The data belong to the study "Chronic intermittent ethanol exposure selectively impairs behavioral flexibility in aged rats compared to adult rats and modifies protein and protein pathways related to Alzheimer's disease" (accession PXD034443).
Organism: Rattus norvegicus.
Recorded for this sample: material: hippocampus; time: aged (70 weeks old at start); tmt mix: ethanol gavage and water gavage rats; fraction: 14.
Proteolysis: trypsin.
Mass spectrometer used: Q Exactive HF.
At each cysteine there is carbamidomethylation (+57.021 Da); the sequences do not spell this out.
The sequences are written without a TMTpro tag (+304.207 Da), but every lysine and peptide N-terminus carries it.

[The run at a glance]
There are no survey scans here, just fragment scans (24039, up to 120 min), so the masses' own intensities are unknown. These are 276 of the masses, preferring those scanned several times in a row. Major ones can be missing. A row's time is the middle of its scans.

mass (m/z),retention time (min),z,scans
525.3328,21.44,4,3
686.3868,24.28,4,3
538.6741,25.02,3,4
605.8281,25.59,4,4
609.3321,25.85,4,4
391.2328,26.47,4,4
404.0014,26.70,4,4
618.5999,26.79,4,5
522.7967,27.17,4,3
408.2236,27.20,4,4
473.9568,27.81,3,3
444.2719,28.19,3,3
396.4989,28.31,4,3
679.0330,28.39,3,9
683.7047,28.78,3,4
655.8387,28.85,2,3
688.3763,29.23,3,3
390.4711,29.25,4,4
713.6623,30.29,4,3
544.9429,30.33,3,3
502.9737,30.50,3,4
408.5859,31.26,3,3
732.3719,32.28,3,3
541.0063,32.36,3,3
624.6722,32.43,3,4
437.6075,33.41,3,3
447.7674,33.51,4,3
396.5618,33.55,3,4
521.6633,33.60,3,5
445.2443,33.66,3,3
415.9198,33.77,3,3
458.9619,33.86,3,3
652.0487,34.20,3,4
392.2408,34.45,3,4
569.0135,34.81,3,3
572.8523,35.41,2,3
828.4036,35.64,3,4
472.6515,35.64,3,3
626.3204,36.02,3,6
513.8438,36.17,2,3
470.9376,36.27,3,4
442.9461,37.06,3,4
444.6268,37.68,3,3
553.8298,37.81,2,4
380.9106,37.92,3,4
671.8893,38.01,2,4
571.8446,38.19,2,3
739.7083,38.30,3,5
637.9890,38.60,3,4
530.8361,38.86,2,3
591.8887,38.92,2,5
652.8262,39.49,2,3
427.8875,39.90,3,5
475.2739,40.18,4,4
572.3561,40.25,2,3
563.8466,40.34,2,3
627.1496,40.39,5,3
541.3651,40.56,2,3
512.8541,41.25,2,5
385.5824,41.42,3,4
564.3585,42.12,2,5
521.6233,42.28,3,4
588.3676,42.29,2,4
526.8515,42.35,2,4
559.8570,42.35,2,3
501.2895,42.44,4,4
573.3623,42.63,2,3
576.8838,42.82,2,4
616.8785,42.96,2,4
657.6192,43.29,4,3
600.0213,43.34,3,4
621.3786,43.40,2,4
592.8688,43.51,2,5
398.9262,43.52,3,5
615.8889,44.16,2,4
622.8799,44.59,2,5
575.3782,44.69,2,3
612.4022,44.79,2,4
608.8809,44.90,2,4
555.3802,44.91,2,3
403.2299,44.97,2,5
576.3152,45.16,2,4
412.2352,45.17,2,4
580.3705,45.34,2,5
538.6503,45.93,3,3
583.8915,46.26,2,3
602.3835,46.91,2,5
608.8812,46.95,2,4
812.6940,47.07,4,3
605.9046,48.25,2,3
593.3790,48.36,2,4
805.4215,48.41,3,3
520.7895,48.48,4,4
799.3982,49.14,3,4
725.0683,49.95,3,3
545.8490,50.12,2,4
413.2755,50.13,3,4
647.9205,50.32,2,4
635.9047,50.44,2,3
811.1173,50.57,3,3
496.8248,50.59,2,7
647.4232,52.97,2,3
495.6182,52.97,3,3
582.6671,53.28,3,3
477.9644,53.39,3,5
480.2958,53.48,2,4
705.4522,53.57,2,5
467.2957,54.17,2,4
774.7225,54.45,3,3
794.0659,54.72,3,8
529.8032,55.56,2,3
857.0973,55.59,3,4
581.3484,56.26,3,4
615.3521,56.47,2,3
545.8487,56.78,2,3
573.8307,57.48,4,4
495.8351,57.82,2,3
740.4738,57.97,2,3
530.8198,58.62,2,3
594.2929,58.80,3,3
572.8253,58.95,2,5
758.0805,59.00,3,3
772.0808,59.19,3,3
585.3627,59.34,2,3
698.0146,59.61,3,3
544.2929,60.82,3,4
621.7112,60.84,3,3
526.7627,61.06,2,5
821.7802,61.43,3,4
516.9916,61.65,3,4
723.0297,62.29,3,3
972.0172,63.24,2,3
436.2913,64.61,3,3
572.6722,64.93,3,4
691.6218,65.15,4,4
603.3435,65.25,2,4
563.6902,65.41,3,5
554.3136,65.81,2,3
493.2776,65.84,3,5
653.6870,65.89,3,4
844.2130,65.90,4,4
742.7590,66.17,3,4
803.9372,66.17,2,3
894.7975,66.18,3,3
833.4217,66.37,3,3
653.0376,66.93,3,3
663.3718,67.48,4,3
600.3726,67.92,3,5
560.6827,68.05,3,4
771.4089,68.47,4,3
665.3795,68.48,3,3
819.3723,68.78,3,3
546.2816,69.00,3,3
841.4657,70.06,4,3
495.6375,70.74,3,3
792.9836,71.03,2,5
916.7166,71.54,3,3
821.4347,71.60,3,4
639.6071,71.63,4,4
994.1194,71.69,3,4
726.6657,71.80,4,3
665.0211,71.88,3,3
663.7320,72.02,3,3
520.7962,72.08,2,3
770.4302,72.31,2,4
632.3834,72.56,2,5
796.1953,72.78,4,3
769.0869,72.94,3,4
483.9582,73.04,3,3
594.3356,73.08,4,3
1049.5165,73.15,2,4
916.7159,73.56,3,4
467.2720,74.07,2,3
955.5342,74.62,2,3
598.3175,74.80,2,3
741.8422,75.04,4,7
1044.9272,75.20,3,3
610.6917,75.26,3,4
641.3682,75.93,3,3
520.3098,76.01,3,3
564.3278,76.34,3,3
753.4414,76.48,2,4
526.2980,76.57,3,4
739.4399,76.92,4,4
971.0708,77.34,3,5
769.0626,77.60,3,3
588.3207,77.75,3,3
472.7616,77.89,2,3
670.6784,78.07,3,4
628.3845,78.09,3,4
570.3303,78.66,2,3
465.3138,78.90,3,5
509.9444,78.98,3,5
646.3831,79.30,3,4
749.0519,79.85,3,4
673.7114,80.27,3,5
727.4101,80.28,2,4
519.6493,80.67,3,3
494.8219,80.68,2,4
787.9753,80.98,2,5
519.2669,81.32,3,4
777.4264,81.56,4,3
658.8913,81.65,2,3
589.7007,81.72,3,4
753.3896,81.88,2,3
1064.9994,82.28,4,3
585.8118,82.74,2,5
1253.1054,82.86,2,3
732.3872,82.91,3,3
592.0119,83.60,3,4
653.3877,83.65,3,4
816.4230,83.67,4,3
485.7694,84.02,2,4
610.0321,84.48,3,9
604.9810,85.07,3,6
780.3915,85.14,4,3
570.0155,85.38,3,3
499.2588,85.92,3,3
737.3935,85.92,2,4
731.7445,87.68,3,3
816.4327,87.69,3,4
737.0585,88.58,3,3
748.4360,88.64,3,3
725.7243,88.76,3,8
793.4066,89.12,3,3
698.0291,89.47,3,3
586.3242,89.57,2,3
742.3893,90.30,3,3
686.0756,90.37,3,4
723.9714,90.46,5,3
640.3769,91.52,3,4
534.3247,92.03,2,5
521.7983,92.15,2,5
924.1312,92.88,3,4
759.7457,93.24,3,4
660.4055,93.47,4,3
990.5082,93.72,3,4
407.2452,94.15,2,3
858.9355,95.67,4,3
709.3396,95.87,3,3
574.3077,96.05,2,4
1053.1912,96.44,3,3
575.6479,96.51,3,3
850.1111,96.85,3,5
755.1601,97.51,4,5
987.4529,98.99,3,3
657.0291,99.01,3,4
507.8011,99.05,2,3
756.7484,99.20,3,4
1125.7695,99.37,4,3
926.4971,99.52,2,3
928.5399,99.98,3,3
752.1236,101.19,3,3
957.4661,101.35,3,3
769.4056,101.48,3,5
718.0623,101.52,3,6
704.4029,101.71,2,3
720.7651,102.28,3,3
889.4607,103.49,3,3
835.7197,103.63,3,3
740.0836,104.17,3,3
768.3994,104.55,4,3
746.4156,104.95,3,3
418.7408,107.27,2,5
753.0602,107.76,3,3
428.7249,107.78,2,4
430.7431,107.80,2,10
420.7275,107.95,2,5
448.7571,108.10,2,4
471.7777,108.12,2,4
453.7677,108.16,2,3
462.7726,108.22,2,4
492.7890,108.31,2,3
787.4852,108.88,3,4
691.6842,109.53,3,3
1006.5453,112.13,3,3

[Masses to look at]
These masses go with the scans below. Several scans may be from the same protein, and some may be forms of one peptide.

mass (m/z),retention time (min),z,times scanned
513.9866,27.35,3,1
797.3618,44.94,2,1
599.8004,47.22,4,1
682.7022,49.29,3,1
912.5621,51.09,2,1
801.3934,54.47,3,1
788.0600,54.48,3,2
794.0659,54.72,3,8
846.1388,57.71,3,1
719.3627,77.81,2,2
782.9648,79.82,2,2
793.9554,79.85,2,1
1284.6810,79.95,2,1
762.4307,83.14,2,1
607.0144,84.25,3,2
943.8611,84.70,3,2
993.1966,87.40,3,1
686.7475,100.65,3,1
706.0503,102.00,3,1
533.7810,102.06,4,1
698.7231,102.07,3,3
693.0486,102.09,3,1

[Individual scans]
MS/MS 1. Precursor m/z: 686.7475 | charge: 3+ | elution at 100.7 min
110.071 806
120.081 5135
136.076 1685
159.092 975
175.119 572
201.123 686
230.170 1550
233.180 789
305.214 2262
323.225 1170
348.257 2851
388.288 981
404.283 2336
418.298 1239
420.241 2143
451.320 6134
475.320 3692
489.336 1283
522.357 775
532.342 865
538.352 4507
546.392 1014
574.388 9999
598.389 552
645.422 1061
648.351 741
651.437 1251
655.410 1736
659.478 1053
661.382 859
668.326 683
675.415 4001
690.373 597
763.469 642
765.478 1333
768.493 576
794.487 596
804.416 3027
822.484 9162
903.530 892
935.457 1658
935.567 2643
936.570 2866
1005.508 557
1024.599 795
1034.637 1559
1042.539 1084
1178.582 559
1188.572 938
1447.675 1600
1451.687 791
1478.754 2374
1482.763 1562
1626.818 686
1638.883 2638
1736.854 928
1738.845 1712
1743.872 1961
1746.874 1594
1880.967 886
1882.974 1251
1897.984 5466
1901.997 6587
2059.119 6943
Fragment assignments: Imm-F = 120.081, Imm-W = 159.092, tag ion = 305.214, b1 = 418.298, y1 = 451.320, b2 = 489.336, y2 = 538.352, y3 = 651.437, b3 = 675.415, y4 = 765.478, a4 = 794.487, b4 = 822.484, b5 = 935.567, b5+i = 936.570, y7 = 1024.599, b6 = 1034.637
Candidates, best first:
  LAWFLVTSANLSK 0.99
Source protein: Tyrosyl-DNA phosphodiesterase 1 (Tdp1, Q4G056)

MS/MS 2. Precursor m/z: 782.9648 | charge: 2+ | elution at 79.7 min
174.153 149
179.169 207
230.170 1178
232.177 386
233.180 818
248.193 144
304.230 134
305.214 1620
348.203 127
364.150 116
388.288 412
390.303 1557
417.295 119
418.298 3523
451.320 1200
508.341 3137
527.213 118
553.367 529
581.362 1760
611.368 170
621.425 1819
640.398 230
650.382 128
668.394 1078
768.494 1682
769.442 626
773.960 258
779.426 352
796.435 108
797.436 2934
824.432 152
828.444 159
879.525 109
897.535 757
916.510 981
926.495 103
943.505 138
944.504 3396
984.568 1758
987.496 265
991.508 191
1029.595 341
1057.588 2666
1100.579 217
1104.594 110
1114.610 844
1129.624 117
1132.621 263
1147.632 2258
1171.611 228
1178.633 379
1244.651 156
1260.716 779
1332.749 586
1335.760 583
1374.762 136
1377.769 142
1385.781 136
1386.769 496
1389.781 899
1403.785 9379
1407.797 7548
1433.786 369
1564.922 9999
Fragment assignments: tag ion = 305.214, SEF internal = 364.150, a1 = 390.303, b1 = 418.298, y1 = 451.320, y2 = 508.341, YSEF internal = 527.213, a2 = 553.367, b2 = 581.362, y3 = 621.425, a3 = 640.398, b3-H2O = 650.382, b3 = 668.394, y4 = 768.494, a4 = 769.442, precursor-H2O^2 = 773.960, b4-H2O = 779.426, b4 = 797.436, y5-H2O = 879.525, y5 = 897.535, a5 = 916.510, b5-H2O = 926.495, b5 = 944.504, y6 = 984.568, a6 = 1029.595, b6 = 1057.588, b7 = 1114.610, y7-H2O = 1129.624, y7 = 1147.632, precursor = 1564.922
Candidates, best first:
  LYSEFLGK 0.90
  IYSEFLGK 0.05
Source protein: Glutathione S-transferase Mu 1 (Gstm1, P04905) (or a close relative)

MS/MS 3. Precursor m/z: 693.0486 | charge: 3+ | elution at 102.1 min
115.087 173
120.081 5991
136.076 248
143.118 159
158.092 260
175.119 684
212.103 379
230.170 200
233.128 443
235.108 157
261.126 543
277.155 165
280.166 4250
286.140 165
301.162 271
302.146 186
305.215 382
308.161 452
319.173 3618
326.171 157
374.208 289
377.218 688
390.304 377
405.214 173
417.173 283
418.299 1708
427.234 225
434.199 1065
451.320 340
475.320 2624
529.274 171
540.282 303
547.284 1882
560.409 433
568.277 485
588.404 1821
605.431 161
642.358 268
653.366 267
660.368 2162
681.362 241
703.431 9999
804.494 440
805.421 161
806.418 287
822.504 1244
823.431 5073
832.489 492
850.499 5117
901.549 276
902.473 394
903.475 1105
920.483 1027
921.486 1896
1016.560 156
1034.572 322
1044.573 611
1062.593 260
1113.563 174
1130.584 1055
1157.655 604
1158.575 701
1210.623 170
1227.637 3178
Fragment assignments: Imm-F = 120.081, Imm-Y = 136.076, y1-NH3 = 158.092, y1 = 175.119, PY-CO internal = 233.128, PY internal = 261.126, YL internal = 277.155, GLD internal = 286.140, y3-H2O = 301.162, y3-NH3 = 302.146, tag ion = 305.215, PN[-17.0265]L internal = 308.161, y3 = 319.173, LPY internal = 374.208, a1 = 390.304, PN[-17.0265]LP internal = 405.214, y4-NH3 = 417.173, b1 = 418.299, y4 = 434.199, b2 = 475.320, y5-H2O = 529.274, y5 = 547.284, a3 = 560.409, PN[-17.0265]LPY internal = 568.277, b3 = 588.404, y6-H2O = 642.358, y6 = 660.368, PN[-17.0265]LPYL internal = 681.362, b4 = 703.431, y7-H2O = 805.421, a5 = 822.504, y7 = 823.431, b5-H2O = 832.489, b5 = 850.499, y8-H2O = 902.473, y8 = 920.483, b7 = 1044.573, y10-NH3 = 1113.563, y10 = 1130.584, b8 = 1157.655, y11 = 1227.637
Candidates, best first:
  LGLDFPN[-17.0265]LPYLIDGSR 0.75
Source protein: Glutathione S-transferase Mu 1 (Gstm1, P04905), if the peptide is right

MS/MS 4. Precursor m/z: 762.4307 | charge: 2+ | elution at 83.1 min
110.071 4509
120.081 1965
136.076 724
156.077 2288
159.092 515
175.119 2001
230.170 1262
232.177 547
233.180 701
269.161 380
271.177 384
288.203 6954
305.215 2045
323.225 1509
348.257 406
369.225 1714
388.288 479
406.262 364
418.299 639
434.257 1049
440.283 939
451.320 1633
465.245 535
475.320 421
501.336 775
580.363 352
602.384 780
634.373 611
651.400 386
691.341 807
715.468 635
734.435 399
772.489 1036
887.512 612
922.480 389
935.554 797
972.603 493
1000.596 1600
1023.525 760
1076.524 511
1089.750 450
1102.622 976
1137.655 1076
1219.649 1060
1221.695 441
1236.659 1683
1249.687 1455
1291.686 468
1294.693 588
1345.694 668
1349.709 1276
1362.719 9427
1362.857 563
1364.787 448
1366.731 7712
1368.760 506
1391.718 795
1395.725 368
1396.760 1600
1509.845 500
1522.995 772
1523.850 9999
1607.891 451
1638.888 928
Fragment assignments: Imm-Y = 136.076, Imm-W = 159.092, y1 = 175.119, y2-NH3 = 271.177, y2 = 288.203, tag ion = 305.215, b2 = 501.336, b3 = 602.384, b4 = 715.468, b5 = 772.489, y7 = 922.480, b6 = 935.554, y8 = 1023.525, b8 = 1236.659, precursor = 1523.850
Candidates, best first:
  PVTLGYWDIR 0.99
Source protein: a variant or close relative of Glutathione S-transferase Mu 1 (Gstm1, P04905)

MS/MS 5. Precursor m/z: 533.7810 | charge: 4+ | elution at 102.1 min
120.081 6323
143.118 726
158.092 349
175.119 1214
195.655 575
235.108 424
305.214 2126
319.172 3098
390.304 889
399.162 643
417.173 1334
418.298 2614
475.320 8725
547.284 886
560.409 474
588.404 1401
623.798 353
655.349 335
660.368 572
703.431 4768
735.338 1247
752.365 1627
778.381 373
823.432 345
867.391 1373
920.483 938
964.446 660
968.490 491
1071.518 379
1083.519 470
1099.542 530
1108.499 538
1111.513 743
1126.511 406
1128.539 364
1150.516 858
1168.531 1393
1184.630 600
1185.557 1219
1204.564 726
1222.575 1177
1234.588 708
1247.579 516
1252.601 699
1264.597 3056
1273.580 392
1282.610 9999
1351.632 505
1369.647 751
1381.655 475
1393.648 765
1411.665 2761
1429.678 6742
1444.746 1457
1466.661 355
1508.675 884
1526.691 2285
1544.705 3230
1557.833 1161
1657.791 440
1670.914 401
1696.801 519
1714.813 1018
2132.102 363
Fragment assignments: none
Candidates, best first: unidentified

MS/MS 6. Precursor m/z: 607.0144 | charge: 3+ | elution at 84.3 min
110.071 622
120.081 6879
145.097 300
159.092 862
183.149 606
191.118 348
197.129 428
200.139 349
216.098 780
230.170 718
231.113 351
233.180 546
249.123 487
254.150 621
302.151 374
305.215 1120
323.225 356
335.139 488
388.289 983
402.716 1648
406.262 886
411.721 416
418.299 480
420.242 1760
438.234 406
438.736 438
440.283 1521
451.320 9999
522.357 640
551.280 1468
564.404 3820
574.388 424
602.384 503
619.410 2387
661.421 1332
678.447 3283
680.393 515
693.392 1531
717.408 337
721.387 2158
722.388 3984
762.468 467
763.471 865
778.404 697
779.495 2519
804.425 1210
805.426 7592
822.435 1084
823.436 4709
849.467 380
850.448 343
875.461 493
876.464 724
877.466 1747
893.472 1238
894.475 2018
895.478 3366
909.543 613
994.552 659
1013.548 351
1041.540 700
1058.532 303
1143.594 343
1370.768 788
Fragment assignments: Imm-F = 120.081, TN internal = 216.098, FT-H2O internal = 231.113, FT internal = 249.123, MGL internal = 302.151, tag ion = 305.215, b1 = 420.242, y1 = 451.320, b2 = 551.280, y2 = 564.404, y3-NH3 = 661.421, y3 = 678.447, a4 = 693.392, b4 = 721.387, y4-NH3 = 762.468, y4 = 779.495, b5-H2O = 804.425, b5 = 822.435, b6-H2O = 875.461, b6 = 893.472, y5-NH3 = 909.543
Candidates, best first:
  DMGLTAFTNLK 0.99
Source protein: Murinoglobulin-1 (Mug1, Q03626) (or a close relative)

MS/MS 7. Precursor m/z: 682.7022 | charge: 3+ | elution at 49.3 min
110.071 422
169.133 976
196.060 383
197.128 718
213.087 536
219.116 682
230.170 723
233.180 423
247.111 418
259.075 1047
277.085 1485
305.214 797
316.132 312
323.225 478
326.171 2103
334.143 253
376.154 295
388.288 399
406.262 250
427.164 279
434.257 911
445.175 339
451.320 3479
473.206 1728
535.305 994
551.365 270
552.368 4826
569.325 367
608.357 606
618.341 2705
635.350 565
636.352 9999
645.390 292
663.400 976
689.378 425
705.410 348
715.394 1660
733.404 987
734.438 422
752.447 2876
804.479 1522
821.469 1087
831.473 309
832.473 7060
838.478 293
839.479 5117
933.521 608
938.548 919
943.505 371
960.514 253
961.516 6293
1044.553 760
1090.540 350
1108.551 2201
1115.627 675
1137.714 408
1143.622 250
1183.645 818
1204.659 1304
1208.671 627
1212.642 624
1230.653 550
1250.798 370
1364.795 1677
Fragment assignments: PV-CO internal = 169.133, PV internal = 197.128, M[+15.9949]V-CO internal = 219.116, M[+15.9949]V internal = 247.111, EM[+15.9949]-H2O internal = 259.075, EM[+15.9949] internal = 277.085, tag ion = 305.214, M[+15.9949]VS-H2O internal = 316.132, PVE internal = 326.171, M[+15.9949]VS internal = 334.143, VEM[+15.9949] internal = 376.154, a1 = 406.262, b1 = 434.257, y1 = 451.320, PVEM[+15.9949] internal = 473.206, b2 = 535.305, y2 = 552.368, a3 = 608.357, b3-H2O = 618.341, b3 = 636.352, y3-H2O = 663.400, a4 = 705.410, b4-H2O = 715.394, b4 = 733.404, y4-H2O = 734.438, y4 = 752.447, a5 = 804.479, y5-H2O = 821.469, b5 = 832.473, y5 = 839.479, a6 = 933.521, y6 = 938.548, b6-H2O = 943.505, b6 = 961.516, b7-CH4SO = 1044.553, b7-H2O = 1090.540, b7 = 1108.551, b8-CH4SO = 1143.622, b9-CH4SO = 1230.653
Candidates, best first:
  ETTPVEM[+15.9949]VSAETK 0.99
Source protein: Centrosomal protein 170B (Cep170b, D4A1G8)

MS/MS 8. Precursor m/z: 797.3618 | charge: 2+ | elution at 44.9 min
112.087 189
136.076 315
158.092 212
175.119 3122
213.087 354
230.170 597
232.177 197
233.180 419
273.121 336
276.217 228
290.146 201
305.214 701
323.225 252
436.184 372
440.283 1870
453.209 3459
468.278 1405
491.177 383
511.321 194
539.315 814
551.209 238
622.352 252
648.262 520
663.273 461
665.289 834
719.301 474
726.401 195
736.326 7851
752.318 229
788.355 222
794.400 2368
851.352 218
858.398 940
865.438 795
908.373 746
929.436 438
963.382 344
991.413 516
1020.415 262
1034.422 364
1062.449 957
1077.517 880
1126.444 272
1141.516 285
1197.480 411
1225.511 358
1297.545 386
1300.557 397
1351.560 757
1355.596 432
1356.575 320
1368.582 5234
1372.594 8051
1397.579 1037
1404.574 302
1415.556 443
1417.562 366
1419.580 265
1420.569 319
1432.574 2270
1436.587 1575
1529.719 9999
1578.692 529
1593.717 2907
Fragment assignments: Imm-R-NH3 = 112.087, Imm-Y = 136.076, y1-NH3 = 158.092, y1 = 175.119, y2-NH3 = 273.121, y2 = 290.146, tag ion = 305.214, y3-NH3 = 436.184, a1 = 440.283, y3 = 453.209, b1 = 468.278, PDYD internal = 491.177, a2 = 511.321, b2 = 539.315, y4-NH3 = 551.209, b3-CH4SO = 622.352, y5-NH3 = 648.262, y5 = 665.289, y6-NH3 = 719.301, y6 = 736.326, precursor-H2O^2 = 788.355, b5-CH4SO = 794.400, y7 = 851.352, b5 = 858.398, b6-CH4SO = 865.438, y8 = 908.373, b6 = 929.436, y9-CH4SO = 991.413, y10-CH4SO = 1062.449, b8-CH4SO = 1077.517, y10 = 1126.444, b8 = 1141.516, precursor = 1593.717
Candidates, best first:
  YAM[+15.9949]GDAPDYDR 0.98
Source protein: Glutathione S-transferase Mu 1 (Gstm1, P04905)

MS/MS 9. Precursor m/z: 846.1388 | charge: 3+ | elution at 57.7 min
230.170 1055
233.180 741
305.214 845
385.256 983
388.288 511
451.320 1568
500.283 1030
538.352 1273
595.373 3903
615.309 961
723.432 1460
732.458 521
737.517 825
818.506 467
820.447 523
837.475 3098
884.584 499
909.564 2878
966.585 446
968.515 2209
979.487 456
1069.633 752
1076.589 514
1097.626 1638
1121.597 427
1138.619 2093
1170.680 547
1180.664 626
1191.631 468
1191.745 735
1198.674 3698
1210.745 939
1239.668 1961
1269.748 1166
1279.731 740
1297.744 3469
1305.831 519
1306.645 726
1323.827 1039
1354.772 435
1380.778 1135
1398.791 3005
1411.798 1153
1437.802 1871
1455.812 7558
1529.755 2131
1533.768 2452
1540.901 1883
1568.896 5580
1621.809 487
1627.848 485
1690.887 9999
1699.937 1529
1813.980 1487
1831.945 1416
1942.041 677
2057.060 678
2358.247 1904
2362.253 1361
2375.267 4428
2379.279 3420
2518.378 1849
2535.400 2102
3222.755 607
Fragment assignments: tag ion = 305.214, y1 = 451.320, y2 = 538.352, y3 = 595.373, y4 = 723.432, b1 = 737.517, y5-NH3 = 820.447, y5 = 837.475, b3 = 909.564, b4 = 966.585, y6 = 968.515, a5 = 1069.633, b5 = 1097.626, y8-NH3 = 1121.597, y8 = 1138.619, a6 = 1170.680, b6-H2O = 1180.664, b6 = 1198.674, y9 = 1239.668, a7 = 1269.748, b7-H2O = 1279.731, b7 = 1297.744, b8-H2O = 1380.778, b8 = 1398.791, b9-H2O = 1437.802, b9 = 1455.812, a10 = 1540.901, b10 = 1568.896, y13 = 1627.848, b11 = 1699.937, b12 = 1813.980, b13 = 1942.041
Candidates, best first:
  KGDGMTVTGLMNQGSK 0.99
Source protein: Family with sequence similarity 185, member A (Fam185a, A0A8I6A565)

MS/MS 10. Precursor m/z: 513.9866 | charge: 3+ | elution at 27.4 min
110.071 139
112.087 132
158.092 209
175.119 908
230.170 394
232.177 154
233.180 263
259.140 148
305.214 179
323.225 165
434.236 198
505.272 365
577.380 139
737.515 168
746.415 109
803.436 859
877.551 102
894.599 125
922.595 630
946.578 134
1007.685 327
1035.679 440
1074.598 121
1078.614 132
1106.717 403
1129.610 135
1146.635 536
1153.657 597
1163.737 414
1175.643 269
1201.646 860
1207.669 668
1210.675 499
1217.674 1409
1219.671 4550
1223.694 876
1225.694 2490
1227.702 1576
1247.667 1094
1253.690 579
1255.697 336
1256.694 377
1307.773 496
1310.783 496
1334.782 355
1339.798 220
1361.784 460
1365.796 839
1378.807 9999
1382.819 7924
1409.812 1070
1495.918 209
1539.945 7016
Fragment assignments: Imm-R-NH3 = 112.087, y1-NH3 = 158.092, y1 = 175.119, y2-NH3 = 259.140, tag ion = 305.214, y4 = 434.236, y5 = 505.272, b1 = 737.515, y7 = 746.415, y8 = 803.436, a3 = 894.599, b3 = 922.595, a4 = 1007.685, b4 = 1035.679, b5 = 1106.717, b6 = 1163.737, precursor = 1539.945
Candidates, best first:
  KGQIAGTTR 0.90
Source protein: Chemokine-like protein TAFA-5 (Tafa5, M0R7X9)

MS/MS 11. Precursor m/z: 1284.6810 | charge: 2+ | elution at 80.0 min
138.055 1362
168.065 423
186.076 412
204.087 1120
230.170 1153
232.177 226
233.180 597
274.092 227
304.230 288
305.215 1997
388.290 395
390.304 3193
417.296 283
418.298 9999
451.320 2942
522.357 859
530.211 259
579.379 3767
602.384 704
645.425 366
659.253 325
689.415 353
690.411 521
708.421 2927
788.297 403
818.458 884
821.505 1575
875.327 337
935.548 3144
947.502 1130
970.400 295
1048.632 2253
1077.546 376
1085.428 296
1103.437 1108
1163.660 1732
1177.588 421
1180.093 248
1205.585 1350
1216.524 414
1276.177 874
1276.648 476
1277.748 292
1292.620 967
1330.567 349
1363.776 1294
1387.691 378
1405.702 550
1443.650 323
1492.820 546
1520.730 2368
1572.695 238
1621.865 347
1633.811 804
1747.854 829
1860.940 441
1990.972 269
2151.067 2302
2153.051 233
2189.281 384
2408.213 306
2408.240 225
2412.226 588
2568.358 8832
Fragment assignments: tag ion = 305.215, a1 = 390.304, b1 = 418.298, y1 = 451.320, y2 = 522.357, PSSEE internal = 530.211, y3 = 579.379, b3 = 602.384, PSSEEE internal = 659.253, b4 = 689.415, y4-H2O = 690.411, y4 = 708.421, b5 = 818.458, y5 = 821.505, y6 = 935.548, b6 = 947.502, y7 = 1048.632, y8 = 1163.660, a8 = 1177.588, b8 = 1205.585, precursor-NH3^2 = 1276.177, b9 = 1292.620, y10 = 1363.776, b10-H2O = 1387.691, b10 = 1405.702, y11 = 1492.820, b11 = 1520.730, y12 = 1621.865, b12 = 1633.811, b13 = 1747.854, b14 = 1860.940, y17 = 2151.067, precursor = 2568.358
Candidates, best first:
  LPSSEEEESLDINIEGAK 0.99
Source protein: Murinoglobulin-1 (Mug1, Q03626) (or a close relative)

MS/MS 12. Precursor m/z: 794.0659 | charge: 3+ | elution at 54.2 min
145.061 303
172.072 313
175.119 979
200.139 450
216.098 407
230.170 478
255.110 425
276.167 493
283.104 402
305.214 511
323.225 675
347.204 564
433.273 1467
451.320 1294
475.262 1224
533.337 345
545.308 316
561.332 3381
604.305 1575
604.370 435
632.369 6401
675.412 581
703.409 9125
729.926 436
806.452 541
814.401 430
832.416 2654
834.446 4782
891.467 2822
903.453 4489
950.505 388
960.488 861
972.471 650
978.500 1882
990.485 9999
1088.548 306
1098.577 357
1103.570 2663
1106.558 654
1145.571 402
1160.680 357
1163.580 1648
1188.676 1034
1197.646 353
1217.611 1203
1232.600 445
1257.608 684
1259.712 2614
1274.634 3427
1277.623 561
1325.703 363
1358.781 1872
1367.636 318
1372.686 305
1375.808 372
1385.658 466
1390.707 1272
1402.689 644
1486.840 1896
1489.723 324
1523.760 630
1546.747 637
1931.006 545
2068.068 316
Fragment assignments: GS internal = 145.061, GN internal = 172.072, y1 = 175.119, SQ internal = 216.098, y2 = 276.167, tag ion = 305.214, y3 = 347.204, b1 = 433.273, y4 = 475.262, a2 = 533.337, b2 = 561.332, y5 = 604.305, a3 = 604.370, b3 = 632.369, a4 = 675.412, b4 = 703.409, a5 = 806.452, y7-H2O = 814.401, y7 = 832.416, b5 = 834.446, b6 = 891.467, y8 = 903.453, a7 = 950.505, b7-H2O = 960.488, y9-H2O = 972.471, b7 = 978.500, y9 = 990.485, b8-H2O = 1088.548, y10 = 1103.570, b8 = 1106.558, b9-H2O = 1145.571, b9 = 1163.580, y11 = 1217.611, y12-NH3 = 1257.608, y12 = 1274.634, b10 = 1277.623, b11-H2O = 1372.686, y13-NH3 = 1385.658, b11 = 1390.707, y13 = 1402.689, y14 = 1489.723, y15 = 1546.747
Candidates, best first:
  QQAAMGSQGNLSAEVEQATR 0.99
Source protein: V-type proton ATPase subunit G (Atp6v1g2, F7EMR7)

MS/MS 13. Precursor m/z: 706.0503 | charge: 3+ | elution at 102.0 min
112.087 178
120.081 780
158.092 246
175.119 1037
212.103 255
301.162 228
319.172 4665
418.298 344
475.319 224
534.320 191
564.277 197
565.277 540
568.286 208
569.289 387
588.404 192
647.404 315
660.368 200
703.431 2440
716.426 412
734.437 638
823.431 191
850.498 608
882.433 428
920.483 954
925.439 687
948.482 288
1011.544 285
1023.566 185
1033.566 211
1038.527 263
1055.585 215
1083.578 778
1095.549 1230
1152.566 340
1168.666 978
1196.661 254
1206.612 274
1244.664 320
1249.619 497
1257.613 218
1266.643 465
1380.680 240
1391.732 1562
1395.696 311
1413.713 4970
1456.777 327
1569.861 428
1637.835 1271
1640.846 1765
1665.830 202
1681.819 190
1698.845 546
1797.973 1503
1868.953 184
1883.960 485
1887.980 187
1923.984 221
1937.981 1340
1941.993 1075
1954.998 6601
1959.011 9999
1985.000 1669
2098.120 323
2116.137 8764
Fragment assignments: none
Candidates, best first: no reliable match

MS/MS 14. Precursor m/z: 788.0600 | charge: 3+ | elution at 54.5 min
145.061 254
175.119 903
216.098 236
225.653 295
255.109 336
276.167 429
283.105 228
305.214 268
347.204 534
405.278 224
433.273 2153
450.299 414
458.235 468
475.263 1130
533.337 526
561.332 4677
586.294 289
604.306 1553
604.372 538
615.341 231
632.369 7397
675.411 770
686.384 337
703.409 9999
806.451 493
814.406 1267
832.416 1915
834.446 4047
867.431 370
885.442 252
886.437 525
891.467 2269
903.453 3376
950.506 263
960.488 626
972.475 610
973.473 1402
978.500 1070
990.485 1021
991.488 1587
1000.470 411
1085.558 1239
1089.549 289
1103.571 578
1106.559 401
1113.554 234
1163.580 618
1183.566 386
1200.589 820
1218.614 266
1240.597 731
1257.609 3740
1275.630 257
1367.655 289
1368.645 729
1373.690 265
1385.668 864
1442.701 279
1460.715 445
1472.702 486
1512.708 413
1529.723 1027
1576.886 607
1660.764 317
Fragment assignments: none
Candidates, best first: not identified

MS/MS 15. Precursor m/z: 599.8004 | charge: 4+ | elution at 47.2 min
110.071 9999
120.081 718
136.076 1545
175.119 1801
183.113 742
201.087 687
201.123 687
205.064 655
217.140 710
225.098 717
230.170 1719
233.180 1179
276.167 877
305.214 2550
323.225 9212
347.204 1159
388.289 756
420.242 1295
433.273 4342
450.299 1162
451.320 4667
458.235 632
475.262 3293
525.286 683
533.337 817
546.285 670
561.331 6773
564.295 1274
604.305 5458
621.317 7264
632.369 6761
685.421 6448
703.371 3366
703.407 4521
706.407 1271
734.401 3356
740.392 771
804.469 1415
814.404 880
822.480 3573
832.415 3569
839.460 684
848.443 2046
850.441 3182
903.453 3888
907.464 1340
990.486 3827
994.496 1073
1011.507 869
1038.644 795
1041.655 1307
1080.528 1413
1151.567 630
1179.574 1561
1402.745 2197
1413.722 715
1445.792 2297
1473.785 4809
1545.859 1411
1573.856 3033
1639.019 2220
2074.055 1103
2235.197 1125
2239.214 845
Compared with scan 12, this peptide measures about 16.00 Da heavier. The peaks in common include that scan's y1, y2, y3, y4, y5, y7, y8 and y9. Moved by the same mass: scan 12's b5 to 850.441, b6 to 907.464, b7 to 994.496, b9 to 1179.574.
Fragment assignments: y1 = 175.119, y2 = 276.167, tag ion = 305.214, y3 = 347.204, b1 = 433.273, y4-NH3 = 458.235, y4 = 475.262, a2 = 533.337, b2 = 561.331, y5 = 604.305, b3 = 632.369, y6 = 703.371, b4 = 703.407, y7-H2O = 814.404, y7 = 832.415, b5 = 850.441, y8 = 903.453, b6 = 907.464, y9 = 990.486, b7 = 994.496, b9 = 1179.574
Candidates, best first:
  QQAAM[+15.9949]GSQGNLSAEVEQATR 0.99
Source protein: V-type proton ATPase subunit G (Atp6v1g2, F7EMR7)

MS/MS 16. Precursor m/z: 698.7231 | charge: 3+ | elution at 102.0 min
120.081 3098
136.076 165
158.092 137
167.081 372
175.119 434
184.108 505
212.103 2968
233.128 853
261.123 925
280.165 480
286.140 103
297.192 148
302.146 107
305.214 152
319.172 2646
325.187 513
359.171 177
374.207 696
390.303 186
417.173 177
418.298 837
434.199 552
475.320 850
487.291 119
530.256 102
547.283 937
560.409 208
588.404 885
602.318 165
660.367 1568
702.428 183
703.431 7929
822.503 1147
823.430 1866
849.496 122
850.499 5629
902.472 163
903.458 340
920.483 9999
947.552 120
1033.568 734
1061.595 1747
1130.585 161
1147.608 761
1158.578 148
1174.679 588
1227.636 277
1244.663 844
Fragment assignments: Imm-F = 120.081, Imm-Y = 136.076, y1-NH3 = 158.092, y1 = 175.119, PN-CO internal = 184.108, PN internal = 212.103, PY-CO internal = 233.128, PY internal = 261.123, GLD internal = 286.140, y3-NH3 = 302.146, tag ion = 305.214, y3 = 319.172, PNL internal = 325.187, FPN internal = 359.171, LPY internal = 374.207, a1 = 390.303, y4-NH3 = 417.173, b1 = 418.298, y4 = 434.199, b2 = 475.320, LPYL internal = 487.291, y5-NH3 = 530.256, y5 = 547.283, a3 = 560.409, b3 = 588.404, PYLID internal = 602.318, y6 = 660.367, b4 = 703.431, a5 = 822.503, y7 = 823.430, b5 = 850.499, y8-H2O = 902.472, y8-NH3 = 903.458, y8 = 920.483, b6 = 947.552, y9 = 1033.568, b7 = 1061.595, y10-NH3 = 1130.585, y10 = 1147.608, b8 = 1174.679, y11-NH3 = 1227.636, y11 = 1244.663
Candidates, best first:
  LGLDFPNLPYLIDGSR 0.99
Source protein: Glutathione S-transferase Mu 1 (Gstm1, P04905)

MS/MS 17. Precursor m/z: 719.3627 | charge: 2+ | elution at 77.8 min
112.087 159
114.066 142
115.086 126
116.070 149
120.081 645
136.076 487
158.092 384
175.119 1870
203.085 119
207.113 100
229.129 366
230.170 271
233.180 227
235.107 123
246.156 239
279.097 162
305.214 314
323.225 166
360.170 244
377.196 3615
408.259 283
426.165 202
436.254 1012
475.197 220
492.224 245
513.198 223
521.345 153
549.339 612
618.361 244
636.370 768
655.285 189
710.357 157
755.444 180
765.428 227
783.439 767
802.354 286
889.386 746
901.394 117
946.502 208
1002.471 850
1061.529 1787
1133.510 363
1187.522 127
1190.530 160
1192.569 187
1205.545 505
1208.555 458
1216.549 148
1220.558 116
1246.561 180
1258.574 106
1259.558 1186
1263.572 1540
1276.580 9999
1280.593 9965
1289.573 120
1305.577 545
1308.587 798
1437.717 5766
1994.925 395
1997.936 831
Fragment assignments: none
Candidates, best first: no reliable match

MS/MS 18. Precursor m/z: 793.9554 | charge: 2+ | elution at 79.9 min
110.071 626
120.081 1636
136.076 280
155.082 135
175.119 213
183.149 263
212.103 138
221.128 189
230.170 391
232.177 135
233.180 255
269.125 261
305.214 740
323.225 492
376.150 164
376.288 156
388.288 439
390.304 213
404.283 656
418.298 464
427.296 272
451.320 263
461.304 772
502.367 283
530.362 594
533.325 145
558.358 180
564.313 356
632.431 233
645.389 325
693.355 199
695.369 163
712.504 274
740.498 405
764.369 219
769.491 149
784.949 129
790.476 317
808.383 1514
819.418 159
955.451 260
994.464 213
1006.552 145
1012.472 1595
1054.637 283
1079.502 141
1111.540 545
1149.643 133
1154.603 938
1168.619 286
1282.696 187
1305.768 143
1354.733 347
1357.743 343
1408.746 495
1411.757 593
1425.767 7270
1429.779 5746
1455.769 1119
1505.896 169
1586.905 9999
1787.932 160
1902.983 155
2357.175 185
Fragment assignments: Imm-F = 120.081, Imm-Y = 136.076, tag ion = 305.214, a1 = 390.304, b1 = 418.298, y1 = 451.320, precursor-H2O^2 = 784.949, b4 = 819.418, y6 = 1006.552, precursor = 1586.905
Candidates, best first:
  LYSEFLGK, carrying a sodium ion in place of a proton (+21.982 Da) at an undetermined site 0.25
  IYSEFLGK, carrying a sodium ion in place of a proton (+21.982 Da) at an undetermined site 0.10
Source protein: Glutathione S-transferase Mu 1 (Gstm1, P04905) (or a close relative), if the peptide is right

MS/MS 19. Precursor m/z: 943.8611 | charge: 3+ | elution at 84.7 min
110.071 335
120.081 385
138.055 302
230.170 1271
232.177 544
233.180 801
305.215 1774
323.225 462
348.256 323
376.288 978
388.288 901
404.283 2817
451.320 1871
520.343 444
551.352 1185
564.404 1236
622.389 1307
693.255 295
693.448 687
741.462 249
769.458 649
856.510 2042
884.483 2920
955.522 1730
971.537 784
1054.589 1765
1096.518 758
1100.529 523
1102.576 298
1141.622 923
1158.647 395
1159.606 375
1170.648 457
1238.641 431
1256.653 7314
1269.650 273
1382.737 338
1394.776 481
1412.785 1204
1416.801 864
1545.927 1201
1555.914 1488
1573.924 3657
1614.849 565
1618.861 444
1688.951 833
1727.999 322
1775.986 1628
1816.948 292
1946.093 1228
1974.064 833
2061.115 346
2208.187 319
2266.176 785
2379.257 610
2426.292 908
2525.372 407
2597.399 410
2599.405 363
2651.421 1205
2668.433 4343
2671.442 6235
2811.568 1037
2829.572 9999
Fragment assignments: Imm-F = 120.081, tag ion = 305.215, a1 = 376.288, b1 = 404.283, y1 = 451.320, SK internal = 520.343, b2 = 551.352, y2 = 564.404, b3 = 622.389, PGMDYE internal = 693.255, y3 = 693.448, a4 = 741.462, b4 = 769.458, y4 = 856.510, b5 = 884.483, b6 = 955.522, y5 = 971.537, b7 = 1054.589, y6 = 1102.576, b8 = 1141.622, y7 = 1159.606, y8-H2O = 1238.641, y8 = 1256.653, a9 = 1545.927, b9-H2O = 1555.914, b9 = 1573.924, y9 = 1688.951, b11 = 1727.999, y10 = 1775.986, y12 = 1946.093, b13 = 1974.064, y13 = 2061.115, y14 = 2208.187, b15 = 2266.176, b16 = 2379.257, y16 = 2426.292, precursor = 2829.572
Candidates, best first:
  VFAFDAVSKPGMDYELK 0.99
Source protein: Probable E3 ubiquitin-protein ligase IRF2BPL (Irf2bpl, Q5EIC4)

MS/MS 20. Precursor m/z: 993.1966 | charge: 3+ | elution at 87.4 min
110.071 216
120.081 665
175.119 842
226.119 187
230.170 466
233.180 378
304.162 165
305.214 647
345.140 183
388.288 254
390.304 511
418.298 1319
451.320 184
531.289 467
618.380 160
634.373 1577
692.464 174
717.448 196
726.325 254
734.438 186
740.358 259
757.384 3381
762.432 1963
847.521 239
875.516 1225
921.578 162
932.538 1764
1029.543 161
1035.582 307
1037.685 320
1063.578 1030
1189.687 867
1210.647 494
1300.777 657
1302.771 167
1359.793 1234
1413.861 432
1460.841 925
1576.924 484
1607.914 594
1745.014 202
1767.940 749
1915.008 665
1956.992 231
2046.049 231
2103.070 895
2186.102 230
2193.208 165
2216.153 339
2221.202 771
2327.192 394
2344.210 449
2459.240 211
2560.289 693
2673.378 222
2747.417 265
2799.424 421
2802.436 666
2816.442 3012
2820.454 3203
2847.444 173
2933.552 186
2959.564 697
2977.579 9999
Fragment assignments: none
Candidates, best first: no reliable match

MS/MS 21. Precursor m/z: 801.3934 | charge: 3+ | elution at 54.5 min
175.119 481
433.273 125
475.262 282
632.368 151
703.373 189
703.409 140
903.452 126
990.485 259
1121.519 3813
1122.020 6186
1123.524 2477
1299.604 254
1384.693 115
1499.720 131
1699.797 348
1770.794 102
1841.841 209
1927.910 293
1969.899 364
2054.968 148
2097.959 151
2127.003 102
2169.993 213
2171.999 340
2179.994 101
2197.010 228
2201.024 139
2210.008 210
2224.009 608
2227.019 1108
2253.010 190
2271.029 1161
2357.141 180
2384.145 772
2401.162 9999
Fragment assignments: none
Candidates, best first: no confident match

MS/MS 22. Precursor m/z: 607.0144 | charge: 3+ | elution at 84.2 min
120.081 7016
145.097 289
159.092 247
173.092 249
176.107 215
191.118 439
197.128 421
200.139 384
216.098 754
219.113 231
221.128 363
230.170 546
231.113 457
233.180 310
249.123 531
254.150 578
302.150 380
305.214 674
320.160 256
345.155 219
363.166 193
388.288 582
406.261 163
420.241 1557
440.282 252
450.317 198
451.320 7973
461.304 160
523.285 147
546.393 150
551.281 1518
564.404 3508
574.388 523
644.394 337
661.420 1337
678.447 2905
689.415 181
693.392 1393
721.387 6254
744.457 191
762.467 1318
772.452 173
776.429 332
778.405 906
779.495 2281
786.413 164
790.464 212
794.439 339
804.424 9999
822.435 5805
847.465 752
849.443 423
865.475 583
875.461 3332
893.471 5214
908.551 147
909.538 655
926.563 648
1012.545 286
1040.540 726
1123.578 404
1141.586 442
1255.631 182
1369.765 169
The same precursor as scan 6 and at about the same time. The peaks in common include scan 6's b2, b4, b5, b6, y1, y2, y3 and y4.
Fragment assignments: Imm-F = 120.081, TA-CO internal = 145.097, TA internal = 173.092, AF-CO internal = 191.118, TN internal = 216.098, AF internal = 219.113, FT-CO internal = 221.128, FT-H2O internal = 231.113, FT internal = 249.123, TAF-H2O internal = 302.150, tag ion = 305.214, TAF internal = 320.160, FTN-H2O internal = 345.155, FTN internal = 363.166, b1 = 420.241, y1 = 451.320, a2 = 523.285, y2-H2O = 546.393, b2 = 551.281, y2 = 564.404, y3-NH3 = 661.420, y3 = 678.447, a4 = 693.392, b4 = 721.387, y4-NH3 = 762.467, y4 = 779.495, a5 = 794.439, b5-H2O = 804.424, b5 = 822.435, a6 = 865.475, b6-H2O = 875.461, b6 = 893.471, y5-H2O = 908.551, y5-NH3 = 909.538, y5 = 926.563, a7 = 1012.545, b7 = 1040.540, b8-H2O = 1123.578, b8 = 1141.586, b9 = 1255.631
Candidates, best first:
  DMGLTAFTNLK 0.99
Source protein: Murinoglobulin-1 (Mug1, Q03626) (or a close relative)

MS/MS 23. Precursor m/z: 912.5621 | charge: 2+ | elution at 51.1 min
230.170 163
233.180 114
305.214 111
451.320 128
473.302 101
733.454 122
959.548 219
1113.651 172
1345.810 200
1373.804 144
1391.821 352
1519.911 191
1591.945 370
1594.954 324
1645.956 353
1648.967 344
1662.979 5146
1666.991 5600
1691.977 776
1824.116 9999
Fragment assignments: tag ion = 305.214, y1 = 451.320, y5 = 959.548, b4 = 1113.651, a6 = 1345.810, b6 = 1373.804, precursor = 1824.116
Candidates, best first:
  QKPEFLK + a sodium ion in place of a proton (+21.982 Da) (site open) 0.40
Source protein: Glutathione S-transferase Mu 1 (Gstm1, P04905), if the peptide is right

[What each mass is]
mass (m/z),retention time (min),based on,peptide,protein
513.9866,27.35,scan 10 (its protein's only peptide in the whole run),KGQIAGTTR,Tafa5 (rests on one peptide)
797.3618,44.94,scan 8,YAM[+15.9949]GDAPDYDR,Gstm1
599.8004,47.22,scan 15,QQAAM[+15.9949]GSQGNLSAEVEQATR,Atp6v1g2
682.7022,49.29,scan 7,ETTPVEM[+15.9949]VSAETK,Cep170b
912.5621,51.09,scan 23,"QKPEFLK plus a sodium ion in place of a proton (+21.982 Da), site not determined (only a guess)","Gstm1, if the peptide is right"
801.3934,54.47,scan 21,unlabelled,-
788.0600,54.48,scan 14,unlabelled,-
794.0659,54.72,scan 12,QQAAMGSQGNLSAEVEQATR,Atp6v1g2
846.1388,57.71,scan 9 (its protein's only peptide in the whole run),KGDGMTVTGLMNQGSK,Fam185a (rests on one peptide)
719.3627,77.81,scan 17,unlabelled,-
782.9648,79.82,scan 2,LYSEFLGK,Gstm1 (or a close relative)
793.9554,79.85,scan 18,"LYSEFLGK, carrying a sodium ion in place of a proton (+21.982 Da) at an undetermined site (only a guess)","Gstm1 (or a close relative), if the peptide is right"
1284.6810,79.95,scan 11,LPSSEEEESLDINIEGAK,Mug1 (or a close relative)
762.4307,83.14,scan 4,PVTLGYWDIR,a variant or close relative of Gstm1
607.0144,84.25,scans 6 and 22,DMGLTAFTNLK,Mug1 (or a close relative)
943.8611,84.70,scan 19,VFAFDAVSKPGMDYELK,Irf2bpl
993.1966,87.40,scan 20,unlabelled,-
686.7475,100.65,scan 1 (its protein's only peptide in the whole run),LAWFLVTSANLSK,Tdp1 (rests on one peptide)
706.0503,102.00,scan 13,unlabelled,-
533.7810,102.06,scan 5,unlabelled,-
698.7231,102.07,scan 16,LGLDFPNLPYLIDGSR,Gstm1
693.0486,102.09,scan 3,LGLDFPN[-17.0265]LPYLIDGSR (uncertain),"Gstm1, if the peptide is right"

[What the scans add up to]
- Scans 2, 4, 8 and 16: 4 peptides of Glutathione S-transferase Mu 1 (Gstm1, P04905) or of its close relatives. Scans 3, 18 and 23 may belong here too.
- Scans 6, 11 and 22: 2 peptides of Murinoglobulin-1 (Mug1, Q03626). These scans cover residues 94-111 and 672-682 of its 1487 residues. Each could also come from a close relative.